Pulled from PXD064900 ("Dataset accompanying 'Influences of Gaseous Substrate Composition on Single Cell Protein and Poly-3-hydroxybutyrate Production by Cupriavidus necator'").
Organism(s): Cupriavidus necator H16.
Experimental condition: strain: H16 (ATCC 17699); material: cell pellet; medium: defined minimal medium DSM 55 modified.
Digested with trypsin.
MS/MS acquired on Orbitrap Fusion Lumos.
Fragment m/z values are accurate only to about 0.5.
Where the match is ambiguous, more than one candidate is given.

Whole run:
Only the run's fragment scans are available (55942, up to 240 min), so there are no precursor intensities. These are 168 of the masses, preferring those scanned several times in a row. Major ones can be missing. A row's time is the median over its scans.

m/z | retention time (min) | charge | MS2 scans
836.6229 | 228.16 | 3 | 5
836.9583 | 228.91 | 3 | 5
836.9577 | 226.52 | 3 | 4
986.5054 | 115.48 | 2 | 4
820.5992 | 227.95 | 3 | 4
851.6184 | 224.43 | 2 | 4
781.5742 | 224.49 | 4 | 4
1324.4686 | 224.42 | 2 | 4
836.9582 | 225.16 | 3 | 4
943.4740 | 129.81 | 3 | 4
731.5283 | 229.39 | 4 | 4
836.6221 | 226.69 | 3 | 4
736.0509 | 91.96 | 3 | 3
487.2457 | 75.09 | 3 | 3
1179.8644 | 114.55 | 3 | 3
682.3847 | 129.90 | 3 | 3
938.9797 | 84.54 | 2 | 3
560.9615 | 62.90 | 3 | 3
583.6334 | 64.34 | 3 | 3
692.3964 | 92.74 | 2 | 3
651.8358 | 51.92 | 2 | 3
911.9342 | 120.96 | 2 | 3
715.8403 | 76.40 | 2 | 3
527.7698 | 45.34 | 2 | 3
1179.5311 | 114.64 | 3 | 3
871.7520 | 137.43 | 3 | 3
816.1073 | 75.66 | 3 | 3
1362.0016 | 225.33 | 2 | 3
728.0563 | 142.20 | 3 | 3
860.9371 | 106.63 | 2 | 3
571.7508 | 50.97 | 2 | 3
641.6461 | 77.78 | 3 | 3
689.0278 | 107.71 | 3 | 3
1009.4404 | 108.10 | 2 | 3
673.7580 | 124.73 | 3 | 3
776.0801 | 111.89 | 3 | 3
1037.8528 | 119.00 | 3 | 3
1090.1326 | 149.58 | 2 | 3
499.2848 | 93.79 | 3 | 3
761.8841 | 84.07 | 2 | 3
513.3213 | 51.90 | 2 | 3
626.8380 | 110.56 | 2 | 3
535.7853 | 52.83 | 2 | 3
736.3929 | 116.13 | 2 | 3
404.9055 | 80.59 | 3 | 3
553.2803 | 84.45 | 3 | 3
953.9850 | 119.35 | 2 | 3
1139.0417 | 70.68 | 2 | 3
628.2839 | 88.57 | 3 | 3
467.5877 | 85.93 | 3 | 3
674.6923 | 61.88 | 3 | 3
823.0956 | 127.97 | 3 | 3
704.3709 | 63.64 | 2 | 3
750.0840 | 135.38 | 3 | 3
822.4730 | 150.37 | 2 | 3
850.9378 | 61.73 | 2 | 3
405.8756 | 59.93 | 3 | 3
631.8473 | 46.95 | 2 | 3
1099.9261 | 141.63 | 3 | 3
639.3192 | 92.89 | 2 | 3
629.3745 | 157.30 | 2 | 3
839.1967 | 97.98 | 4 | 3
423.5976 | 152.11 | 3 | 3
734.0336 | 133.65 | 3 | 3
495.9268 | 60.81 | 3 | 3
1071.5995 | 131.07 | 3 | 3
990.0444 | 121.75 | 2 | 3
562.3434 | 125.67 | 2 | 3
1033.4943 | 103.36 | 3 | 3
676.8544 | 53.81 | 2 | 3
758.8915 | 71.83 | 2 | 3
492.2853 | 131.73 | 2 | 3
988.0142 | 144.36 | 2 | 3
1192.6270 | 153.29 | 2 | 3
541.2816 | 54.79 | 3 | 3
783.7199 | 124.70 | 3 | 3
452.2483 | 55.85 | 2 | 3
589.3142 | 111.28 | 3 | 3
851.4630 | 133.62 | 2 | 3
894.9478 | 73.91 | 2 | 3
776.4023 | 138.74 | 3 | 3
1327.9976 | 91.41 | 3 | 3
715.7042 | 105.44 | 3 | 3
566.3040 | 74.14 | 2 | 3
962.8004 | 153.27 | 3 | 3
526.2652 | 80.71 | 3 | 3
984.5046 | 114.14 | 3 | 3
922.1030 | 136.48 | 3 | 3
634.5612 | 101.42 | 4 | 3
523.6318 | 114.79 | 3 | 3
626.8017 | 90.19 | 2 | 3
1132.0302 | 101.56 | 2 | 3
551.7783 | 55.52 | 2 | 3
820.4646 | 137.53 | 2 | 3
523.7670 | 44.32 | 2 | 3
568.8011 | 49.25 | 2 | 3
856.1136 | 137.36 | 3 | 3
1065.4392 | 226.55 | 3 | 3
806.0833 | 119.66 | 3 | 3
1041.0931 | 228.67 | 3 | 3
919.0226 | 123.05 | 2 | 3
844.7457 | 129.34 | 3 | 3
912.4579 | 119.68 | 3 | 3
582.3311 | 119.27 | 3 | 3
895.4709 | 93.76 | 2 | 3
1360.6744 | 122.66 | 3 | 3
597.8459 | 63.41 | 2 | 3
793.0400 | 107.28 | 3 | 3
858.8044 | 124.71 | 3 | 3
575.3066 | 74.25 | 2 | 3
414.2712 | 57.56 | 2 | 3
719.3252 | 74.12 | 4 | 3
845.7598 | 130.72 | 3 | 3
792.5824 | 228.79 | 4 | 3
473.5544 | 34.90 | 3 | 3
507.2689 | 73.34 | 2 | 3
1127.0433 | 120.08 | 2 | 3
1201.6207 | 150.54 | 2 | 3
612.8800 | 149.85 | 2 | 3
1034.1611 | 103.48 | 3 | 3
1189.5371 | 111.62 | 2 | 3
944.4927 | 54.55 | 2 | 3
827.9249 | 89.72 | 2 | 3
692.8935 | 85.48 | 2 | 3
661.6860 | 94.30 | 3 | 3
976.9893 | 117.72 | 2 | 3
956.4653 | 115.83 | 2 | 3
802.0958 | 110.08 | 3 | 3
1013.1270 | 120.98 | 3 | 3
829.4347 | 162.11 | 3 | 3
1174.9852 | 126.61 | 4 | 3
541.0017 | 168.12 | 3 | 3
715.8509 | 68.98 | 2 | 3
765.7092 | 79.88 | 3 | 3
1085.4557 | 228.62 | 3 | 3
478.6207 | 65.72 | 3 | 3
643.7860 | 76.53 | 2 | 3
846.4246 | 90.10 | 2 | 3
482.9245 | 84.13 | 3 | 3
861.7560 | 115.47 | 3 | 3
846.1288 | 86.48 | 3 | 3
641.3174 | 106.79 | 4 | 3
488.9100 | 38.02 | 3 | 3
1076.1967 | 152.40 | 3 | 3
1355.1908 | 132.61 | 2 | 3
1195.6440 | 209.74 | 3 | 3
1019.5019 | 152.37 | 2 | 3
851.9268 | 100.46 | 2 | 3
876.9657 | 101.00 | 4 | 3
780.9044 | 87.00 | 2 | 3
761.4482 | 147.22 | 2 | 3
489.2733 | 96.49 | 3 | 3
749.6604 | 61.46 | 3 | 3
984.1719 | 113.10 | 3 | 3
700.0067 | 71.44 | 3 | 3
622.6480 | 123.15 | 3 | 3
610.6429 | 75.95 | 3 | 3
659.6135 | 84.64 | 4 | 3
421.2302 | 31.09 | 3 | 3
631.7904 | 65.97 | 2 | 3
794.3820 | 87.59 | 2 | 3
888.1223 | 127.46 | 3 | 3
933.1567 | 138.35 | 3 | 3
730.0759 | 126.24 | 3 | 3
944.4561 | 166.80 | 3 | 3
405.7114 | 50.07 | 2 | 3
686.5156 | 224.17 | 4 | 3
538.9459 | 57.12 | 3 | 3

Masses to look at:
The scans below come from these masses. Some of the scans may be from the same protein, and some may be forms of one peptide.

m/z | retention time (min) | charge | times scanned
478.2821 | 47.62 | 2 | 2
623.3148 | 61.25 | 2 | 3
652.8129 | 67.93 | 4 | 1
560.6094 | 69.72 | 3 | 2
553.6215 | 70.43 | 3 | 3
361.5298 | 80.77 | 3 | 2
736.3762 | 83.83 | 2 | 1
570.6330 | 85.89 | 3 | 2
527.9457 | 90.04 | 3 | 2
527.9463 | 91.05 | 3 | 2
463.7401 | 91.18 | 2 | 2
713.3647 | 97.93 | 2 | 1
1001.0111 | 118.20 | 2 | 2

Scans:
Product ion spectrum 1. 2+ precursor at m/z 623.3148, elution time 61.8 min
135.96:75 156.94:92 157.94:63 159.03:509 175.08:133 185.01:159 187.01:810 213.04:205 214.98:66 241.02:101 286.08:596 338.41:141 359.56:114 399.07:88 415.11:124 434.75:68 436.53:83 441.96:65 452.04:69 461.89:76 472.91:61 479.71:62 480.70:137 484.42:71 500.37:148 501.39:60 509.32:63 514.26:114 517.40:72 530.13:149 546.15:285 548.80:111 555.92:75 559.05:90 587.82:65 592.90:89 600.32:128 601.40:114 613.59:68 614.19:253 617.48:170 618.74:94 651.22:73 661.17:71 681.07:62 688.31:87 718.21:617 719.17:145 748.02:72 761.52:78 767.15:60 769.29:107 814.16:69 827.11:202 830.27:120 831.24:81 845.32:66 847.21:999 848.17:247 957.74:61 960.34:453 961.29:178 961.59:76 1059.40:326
Putative IDs: {"SVVIEGDSFHR": 0.99}
Source protein: Phosphoribulokinase, chromosomal (cfxP, P19923)
Ion assignments: y1-H2O (156.94), a2 (159.03), y1 (175.08), b2 (187.01), b3 (286.08), y6 2+ (359.56), b4 (399.07), y7-H2O 2+ (415.11), y8 2+ (480.70), y9 2+ (530.13), y4 (546.15), parent-H2O 2+ (614.19), y5 (661.17), y6 (718.21), y6 isotope (719.17), b8-H2O (769.29), y7-NH3 (830.27), y7-NH3 isotope (831.24), y7 (847.21), y7 isotope (848.17), y8 (960.34), y8 isotope (961.29), y9 (1059.40)

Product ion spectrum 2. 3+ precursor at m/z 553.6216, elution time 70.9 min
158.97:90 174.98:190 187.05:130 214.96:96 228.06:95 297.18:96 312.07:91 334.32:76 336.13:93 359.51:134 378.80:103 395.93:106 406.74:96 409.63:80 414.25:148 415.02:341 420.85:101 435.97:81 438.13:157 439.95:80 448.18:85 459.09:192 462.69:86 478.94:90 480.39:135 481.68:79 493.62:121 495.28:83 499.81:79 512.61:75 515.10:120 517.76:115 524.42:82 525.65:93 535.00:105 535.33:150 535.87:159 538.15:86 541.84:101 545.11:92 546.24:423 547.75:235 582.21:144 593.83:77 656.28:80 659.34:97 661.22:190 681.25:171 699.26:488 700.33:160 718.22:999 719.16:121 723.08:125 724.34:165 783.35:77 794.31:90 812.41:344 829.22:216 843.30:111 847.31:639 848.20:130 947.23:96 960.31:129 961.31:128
Against scan 1, the neutral mass is about 413.23 Da heavier. Shared peaks include that scan's y1, y4, y5, y6, y7 and y8. Moved by the same mass: scan 1's b3 to 699.26 (b7 here), b4 to 812.41 (b8 here).
Putative IDs: {"EGVKSVVIEGDSFHR": 0.99}
Source protein: Phosphoribulokinase, chromosomal (cfxP, P19923)
Ion assignments: a2 (158.97), y1 (174.98), b2 (187.05), y2 (312.07), b8 2+ (406.74), b4 (414.25), y3 (459.09), b10 2+ (499.81), y4 (546.24), parent-H2O 3+ (547.75), b6-H2O (582.21), y5 (661.22), b7 (699.26), b7 isotope (700.33), y6 (718.22), y6 isotope (719.16), b8 (812.41), y7 (847.31), y7 isotope (848.20), y8 (960.31)

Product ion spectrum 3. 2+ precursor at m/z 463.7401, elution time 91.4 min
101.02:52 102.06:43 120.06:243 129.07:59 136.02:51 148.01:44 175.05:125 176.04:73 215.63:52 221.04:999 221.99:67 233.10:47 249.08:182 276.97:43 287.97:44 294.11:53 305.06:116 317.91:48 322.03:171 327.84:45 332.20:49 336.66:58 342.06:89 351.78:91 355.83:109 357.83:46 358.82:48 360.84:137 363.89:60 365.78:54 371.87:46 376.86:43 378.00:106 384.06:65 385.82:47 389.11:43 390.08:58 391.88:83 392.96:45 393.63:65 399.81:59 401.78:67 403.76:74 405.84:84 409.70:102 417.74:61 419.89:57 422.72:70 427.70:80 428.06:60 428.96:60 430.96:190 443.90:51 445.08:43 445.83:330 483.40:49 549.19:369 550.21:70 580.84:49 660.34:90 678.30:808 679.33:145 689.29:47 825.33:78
Putative IDs: {"TFENIFR": 0.95}
Source protein: Phosphoribulokinase, chromosomal (cfxP, P19923)
Ion assignments: imm F (120.06), y1 (175.05), a2 (221.04), b2 (249.08), y2-NH3 (305.06), y2 (322.03), b3 (378.00), y4 (549.19), y4 isotope (550.21), y5-H2O (660.34), y5 (678.30), y5 isotope (679.33), y6 (825.33)

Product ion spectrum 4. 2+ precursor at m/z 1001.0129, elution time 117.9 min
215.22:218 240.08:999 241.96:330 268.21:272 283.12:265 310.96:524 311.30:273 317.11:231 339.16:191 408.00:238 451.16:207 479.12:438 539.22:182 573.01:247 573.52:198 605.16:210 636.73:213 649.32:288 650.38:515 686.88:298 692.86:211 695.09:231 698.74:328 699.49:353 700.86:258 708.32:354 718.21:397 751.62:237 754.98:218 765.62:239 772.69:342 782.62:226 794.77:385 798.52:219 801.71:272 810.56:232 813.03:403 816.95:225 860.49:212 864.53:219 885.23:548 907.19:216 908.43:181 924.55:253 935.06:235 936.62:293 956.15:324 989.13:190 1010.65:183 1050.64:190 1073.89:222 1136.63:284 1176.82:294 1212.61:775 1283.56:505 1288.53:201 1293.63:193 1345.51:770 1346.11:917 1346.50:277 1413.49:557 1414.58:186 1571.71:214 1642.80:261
Putative IDs: {"(-17.03)-QGASDYIVKPVDGEELLGK": 0.90}
Source protein: Response regulator (pilH, Q0KDN6)
Ion assignments: b3 (240.08), y3 (317.11), b6 (605.16), y13 2+ (698.74), b7 (718.21), y8 (860.49), y18-H2O 2+ (936.62), y12 (1283.56), b15 (1571.71)

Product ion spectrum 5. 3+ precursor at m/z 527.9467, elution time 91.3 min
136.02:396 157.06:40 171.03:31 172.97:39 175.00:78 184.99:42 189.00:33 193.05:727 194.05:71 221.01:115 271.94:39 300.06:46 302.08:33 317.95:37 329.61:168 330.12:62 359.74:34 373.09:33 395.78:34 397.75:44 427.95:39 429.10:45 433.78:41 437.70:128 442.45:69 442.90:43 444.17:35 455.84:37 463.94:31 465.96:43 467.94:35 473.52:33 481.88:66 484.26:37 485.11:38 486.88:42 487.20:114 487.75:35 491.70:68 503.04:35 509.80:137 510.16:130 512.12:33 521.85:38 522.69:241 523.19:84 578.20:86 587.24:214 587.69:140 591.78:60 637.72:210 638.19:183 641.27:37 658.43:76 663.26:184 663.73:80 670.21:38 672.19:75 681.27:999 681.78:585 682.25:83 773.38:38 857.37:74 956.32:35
Putative IDs: {"GYSTEAVTDTILRR": 0.99}
Source protein: Phosphoribulokinase, chromosomal (cfxP, P19923)
Ion assignments: imm Y (136.02), y1 (175.00), a2 (193.05), b2 (221.01), y5 2+ (329.61), y7 2+ (437.70), y3 (444.17), y8 2+ (487.20), a5 (510.16), y9 2+ (522.69), y10-H2O 2+ (578.20), y10 2+ (587.24), y11 2+ (637.72), y5 (658.43), y12 2+ (681.27), y6 (773.38)

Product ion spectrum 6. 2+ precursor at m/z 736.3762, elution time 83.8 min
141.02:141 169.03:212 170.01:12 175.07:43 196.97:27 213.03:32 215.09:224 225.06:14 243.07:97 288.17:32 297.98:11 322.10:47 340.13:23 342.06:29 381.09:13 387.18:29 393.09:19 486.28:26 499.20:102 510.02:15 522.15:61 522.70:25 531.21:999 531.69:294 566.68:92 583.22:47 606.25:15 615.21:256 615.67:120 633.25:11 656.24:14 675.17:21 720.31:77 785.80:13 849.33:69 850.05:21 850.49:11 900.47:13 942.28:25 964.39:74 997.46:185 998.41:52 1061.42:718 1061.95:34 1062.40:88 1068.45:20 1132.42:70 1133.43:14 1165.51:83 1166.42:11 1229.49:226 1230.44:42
Putative IDs: {"EIPAPDESM(+15.99)VVIR": 0.99}
Source protein: Phosphoribulokinase, chromosomal (cfxP, P19923)
Ion assignments: y1 (175.07), a2 (215.09), b2-H2O (225.06), b2 (243.07), y2 (288.17), b3-H2O (322.10), b3 (340.13), y3 (387.18), b4-H2O (393.09), y4 (486.28), y9-H2O 2+ (522.15), y9 2+ (531.21), y10 2+ (566.68), y11 2+ (615.67), y5 (633.25), y6 (720.31), y7 (849.33), y8 (964.39), y9 (1061.42), y10 (1132.42), y10 isotope (1133.43), y11 (1229.49), y11 isotope (1230.44)

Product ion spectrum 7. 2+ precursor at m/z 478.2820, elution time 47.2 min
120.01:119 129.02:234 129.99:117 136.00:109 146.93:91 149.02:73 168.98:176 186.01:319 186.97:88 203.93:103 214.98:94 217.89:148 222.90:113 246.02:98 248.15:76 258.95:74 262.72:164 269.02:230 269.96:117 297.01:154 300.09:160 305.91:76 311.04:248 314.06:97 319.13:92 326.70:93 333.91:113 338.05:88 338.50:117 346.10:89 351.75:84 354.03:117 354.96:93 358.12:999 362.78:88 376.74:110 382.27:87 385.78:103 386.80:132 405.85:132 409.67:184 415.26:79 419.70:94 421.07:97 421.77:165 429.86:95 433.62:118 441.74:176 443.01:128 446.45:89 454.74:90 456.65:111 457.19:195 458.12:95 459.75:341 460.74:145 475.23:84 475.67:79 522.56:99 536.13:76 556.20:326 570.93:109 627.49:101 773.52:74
Putative IDs: {"ANTIVVPGGK": 0.99}
Source protein: Phosphoribulokinase, chromosomal (cfxP, P19923)
Ion assignments: y1-H2O (129.02), y1 (146.93), b2-NH3 (168.98), b2 (186.01), y2 (203.93), a3 (258.95), b3-H2O (269.02), y4 (358.12), b4-H2O (382.27), y8 2+ (385.78), y5 (457.19), y6 (556.20)

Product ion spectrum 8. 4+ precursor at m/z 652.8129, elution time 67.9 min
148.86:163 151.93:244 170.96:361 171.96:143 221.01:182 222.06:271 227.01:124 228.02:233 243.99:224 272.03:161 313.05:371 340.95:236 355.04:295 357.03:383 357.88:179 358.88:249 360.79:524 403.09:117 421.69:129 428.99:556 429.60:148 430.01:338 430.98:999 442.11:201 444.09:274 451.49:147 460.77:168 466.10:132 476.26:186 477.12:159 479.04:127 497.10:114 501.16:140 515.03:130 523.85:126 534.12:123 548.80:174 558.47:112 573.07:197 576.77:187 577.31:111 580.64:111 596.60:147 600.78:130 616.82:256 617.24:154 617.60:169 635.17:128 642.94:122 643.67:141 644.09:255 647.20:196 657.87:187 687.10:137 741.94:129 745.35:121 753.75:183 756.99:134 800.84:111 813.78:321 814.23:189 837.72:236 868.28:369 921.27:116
Putative IDs: not identified

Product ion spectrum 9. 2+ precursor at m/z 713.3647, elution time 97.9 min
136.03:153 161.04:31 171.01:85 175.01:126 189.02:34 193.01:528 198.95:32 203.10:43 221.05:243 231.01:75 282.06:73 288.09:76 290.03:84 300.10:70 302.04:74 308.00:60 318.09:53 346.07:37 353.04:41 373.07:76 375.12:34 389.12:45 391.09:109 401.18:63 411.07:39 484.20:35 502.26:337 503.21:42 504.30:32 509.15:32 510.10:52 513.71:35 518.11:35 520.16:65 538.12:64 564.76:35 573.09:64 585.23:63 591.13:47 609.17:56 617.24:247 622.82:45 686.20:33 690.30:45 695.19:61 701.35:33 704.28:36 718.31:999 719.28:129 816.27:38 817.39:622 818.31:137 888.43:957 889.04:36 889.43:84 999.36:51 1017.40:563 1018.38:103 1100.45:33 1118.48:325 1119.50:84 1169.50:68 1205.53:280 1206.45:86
Relative to scan 5, the neutral mass is about 156.10 Da lighter. The peaks in common include that scan's b2 and y1. Shifted by that mass, divided by the ion's charge: scan 5's y3 to 288.09 (y2 here), y5 to 502.26 (y4 here), y6 to 617.24 (y5 here), y10 2+ to 509.15 (y9 2+ here).
Putative IDs: {"GYSTEAVTDTILR": 0.99}
Source protein: Phosphoribulokinase, chromosomal (cfxP, P19923)
Ion assignments: imm Y (136.03), y1 (175.01), a2 (193.01), b2-H2O (203.10), b2 (221.05), y2 (288.09), b3-H2O (290.03), b3 (308.00), b4-H2O (391.09), y3 (401.18), y4-H2O (484.20), y4 (502.26), y4 isotope (503.21), y9 2+ (509.15), a5 (510.10), b5-H2O (520.16), b5 (538.12), b6-H2O (591.13), b6 (609.17), y5 (617.24), b7-H2O (690.30), y6-NH3 (701.35), parent-H2O 2+ (704.28), y6 (718.31), y6 isotope (719.28), y7 (817.39), y7 isotope (818.31), y8 (888.43), y9-H2O (999.36), y9 (1017.40), y9 isotope (1018.38), y10-H2O (1100.45), y10 (1118.48), y10 isotope (1119.50), y11 (1205.53), y11 isotope (1206.45)

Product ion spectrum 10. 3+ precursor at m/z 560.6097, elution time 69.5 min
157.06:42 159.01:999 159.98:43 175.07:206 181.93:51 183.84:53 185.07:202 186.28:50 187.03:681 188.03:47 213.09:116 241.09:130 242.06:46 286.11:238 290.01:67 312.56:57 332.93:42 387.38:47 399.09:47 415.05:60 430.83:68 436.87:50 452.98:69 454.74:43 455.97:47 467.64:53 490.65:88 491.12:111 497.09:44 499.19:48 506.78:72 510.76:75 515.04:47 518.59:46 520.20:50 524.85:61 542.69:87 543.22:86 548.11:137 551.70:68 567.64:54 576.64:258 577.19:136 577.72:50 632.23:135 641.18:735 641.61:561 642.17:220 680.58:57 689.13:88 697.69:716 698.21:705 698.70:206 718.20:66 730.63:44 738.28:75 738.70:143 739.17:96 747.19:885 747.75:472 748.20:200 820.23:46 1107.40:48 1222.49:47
Against scan 1, the neutral mass is about 434.19 Da heavier. The peaks in common include scan 1's b2, b3, b4 and y1. Shifted by that mass, divided by the ion's charge: scan 1's y6 2+ to 576.64 (y9 2+ here), y8 2+ to 697.69 (y11 2+ here), y9 2+ to 747.19 (y12 2+ here).
Putative IDs: {"SVVIEGDSFHRYDR": 0.99}
Source protein: Phosphoribulokinase, chromosomal (cfxP, P19923)
Ion assignments: y1-H2O (157.06), a2 (159.01), y1 (175.07), b2 (187.03), b3 (286.11), y2 (290.01), b4 (399.09), y3 (452.98), b9 2+ (467.64), y7 2+ (491.12), y8 2+ (548.11), y9 2+ (576.64), y10-H2O 2+ (632.23), y10 2+ (641.18), y11-H2O 2+ or y11-NH3 2+ (689.13), y11 2+ (697.69), y12-H2O 2+ or y12-NH3 2+ (738.70), y12 2+ (747.19)

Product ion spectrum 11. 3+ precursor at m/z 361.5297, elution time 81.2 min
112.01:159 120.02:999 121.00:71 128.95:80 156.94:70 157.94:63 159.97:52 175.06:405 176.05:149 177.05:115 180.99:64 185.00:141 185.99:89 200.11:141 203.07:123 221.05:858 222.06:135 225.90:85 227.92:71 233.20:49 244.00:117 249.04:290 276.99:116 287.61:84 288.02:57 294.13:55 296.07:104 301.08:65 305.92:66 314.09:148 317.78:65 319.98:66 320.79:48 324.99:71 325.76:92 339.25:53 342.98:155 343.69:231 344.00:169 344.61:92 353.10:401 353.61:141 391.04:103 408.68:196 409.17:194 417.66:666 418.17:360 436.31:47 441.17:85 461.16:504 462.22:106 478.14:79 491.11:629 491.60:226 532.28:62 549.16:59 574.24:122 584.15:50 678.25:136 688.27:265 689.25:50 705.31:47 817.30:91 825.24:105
Against scan 3, this peptide measures about 156.10 Da heavier. The peaks in common include that scan's b2 and y1. Shifted by that mass: scan 3's y2 to 478.14 (y3 here), y4 to 705.31 (y5 here).
Putative IDs: {"TFENIFRR": 0.99}
Source protein: Phosphoribulokinase, chromosomal (cfxP, P19923)
Ion assignments: imm F (120.02), y1 (175.06), a2 (221.05), b2 (249.04), b5-H2O 2+ (294.13), y4 2+ (296.07), y5 2+ (353.10), y6 2+ (417.66), y3 (478.14), y7 2+ (491.11), y5 (705.31)

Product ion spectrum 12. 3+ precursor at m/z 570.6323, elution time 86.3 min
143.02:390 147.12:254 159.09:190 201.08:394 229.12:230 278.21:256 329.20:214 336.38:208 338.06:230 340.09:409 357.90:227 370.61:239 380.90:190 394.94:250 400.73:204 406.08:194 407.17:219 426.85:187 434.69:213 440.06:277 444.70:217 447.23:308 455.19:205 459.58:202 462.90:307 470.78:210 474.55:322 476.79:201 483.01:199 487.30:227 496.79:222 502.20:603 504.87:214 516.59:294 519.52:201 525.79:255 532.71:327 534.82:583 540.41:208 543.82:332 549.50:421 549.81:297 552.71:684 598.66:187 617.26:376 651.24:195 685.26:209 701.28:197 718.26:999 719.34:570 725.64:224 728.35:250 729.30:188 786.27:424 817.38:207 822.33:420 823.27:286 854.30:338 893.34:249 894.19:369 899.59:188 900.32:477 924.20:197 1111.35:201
Against scan 9, this peptide measures about 284.16 Da heavier. Recurring here: that scan's y4, y5, y6 and y7. Moved by the same mass: scan 9's b5 to 822.33 (b7 here), b6 to 893.34 (b8 here).
Putative IDs: {"QRGYSTEAVTDTILR": 0.99}
Source protein: Phosphoribulokinase, chromosomal (cfxP, P19923)
Ion assignments: b2 2+ (143.02), y3 2+ (201.08), y8 2+ (444.70), b8 2+ (447.23), b9 2+ (496.79), y4 (502.20), y5 (617.26), y12 2+ (685.26), y6-NH3 (701.28), y6 (718.26), y6 isotope (719.34), y7 (817.38), b7 (822.33), b7 isotope (823.27), b8 (893.34)

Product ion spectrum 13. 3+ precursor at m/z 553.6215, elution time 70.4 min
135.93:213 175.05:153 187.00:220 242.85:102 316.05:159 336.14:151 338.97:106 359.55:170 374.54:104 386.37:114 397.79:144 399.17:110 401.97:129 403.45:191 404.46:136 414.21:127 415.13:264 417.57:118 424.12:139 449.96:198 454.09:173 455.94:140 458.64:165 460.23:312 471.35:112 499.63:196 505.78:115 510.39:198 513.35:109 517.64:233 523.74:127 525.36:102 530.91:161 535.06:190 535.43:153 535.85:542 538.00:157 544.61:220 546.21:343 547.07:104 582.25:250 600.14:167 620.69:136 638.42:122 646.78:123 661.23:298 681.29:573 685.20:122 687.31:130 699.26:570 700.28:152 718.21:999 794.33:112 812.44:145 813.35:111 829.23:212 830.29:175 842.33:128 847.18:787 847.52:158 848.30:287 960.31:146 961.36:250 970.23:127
Same precursor as scan 2. Shared peaks include that scan's b8, b10 2+, y1, y4, y5, y6, y7 and y8.
Putative IDs: {"EGVKSVVIEGDSFHR": 0.98}
Source protein: Phosphoribulokinase, chromosomal (cfxP, P19923)
Ion assignments: y1 (175.05), b2 (187.00), y6 2+ (359.55), b8-H2O 2+ (397.79), b4 (414.21), y7 2+ (424.12), b9 2+ (471.35), b10 2+ (499.63), y4 (546.21), y4 isotope (547.07), b6-H2O (582.25), y5 (661.23), b7-H2O (681.29), y12 2+ (687.31), b7 (699.26), y6 (718.21), b8 (812.44), y7 (847.18), y8 (960.31)

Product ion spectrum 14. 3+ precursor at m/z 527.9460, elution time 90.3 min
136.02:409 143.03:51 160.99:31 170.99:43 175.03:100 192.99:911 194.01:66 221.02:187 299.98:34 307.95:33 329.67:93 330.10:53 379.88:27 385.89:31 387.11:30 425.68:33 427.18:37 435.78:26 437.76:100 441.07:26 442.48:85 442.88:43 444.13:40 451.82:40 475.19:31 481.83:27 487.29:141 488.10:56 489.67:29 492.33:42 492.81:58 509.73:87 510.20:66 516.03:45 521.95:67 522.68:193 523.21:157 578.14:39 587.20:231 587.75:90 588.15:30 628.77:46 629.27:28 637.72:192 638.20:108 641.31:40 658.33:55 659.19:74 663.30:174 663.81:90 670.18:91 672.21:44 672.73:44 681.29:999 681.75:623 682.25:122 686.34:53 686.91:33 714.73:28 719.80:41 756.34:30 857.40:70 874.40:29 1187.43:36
Same precursor as scan 5. Shared peaks include scan 5's y5, y5 2+, y7 2+, y8 2+, y9 2+, y10 2+, y11 2+ and y12 2+.
Putative IDs: {"GYSTEAVTDTILRR": 0.99}
Source protein: Phosphoribulokinase, chromosomal (cfxP, P19923)
Ion assignments: imm Y (136.02), y1 (175.03), a2 (192.99), b2 (221.02), y5 2+ (329.67), y7 2+ (437.76), y8 2+ (487.29), y9 2+ (522.68), y10 2+ (587.20), y11 2+ (637.72), y5 (658.33), y12 2+ (681.29), y7 (874.40)

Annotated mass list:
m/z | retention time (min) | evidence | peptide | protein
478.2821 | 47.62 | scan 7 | ANTIVVPGGK | cfxP
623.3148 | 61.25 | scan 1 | SVVIEGDSFHR | cfxP
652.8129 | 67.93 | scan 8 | unknown | -
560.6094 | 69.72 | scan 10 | SVVIEGDSFHRYDR | cfxP
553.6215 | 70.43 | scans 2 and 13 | EGVKSVVIEGDSFHR | cfxP
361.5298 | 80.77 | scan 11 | TFENIFRR | cfxP
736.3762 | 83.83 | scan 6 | EIPAPDESM(+15.99)VVIR | cfxP
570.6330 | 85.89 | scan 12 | QRGYSTEAVTDTILR | cfxP
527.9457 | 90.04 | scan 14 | GYSTEAVTDTILRR | cfxP
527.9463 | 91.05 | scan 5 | GYSTEAVTDTILRR | cfxP
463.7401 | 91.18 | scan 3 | TFENIFR | cfxP
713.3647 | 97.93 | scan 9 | GYSTEAVTDTILR | cfxP
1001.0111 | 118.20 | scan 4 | (-17.03)-QGASDYIVKPVDGEELLGK | pilH

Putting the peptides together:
- Scans 1, 2, 3, 5, 6, 7, 9, 10, 11, 12, 13 and 14: 10 peptides of Phosphoribulokinase, chromosomal (cfxP, P19923). These scans cover residues 24-49, 172-187, 222-234 and 258-267 of its 292 residues.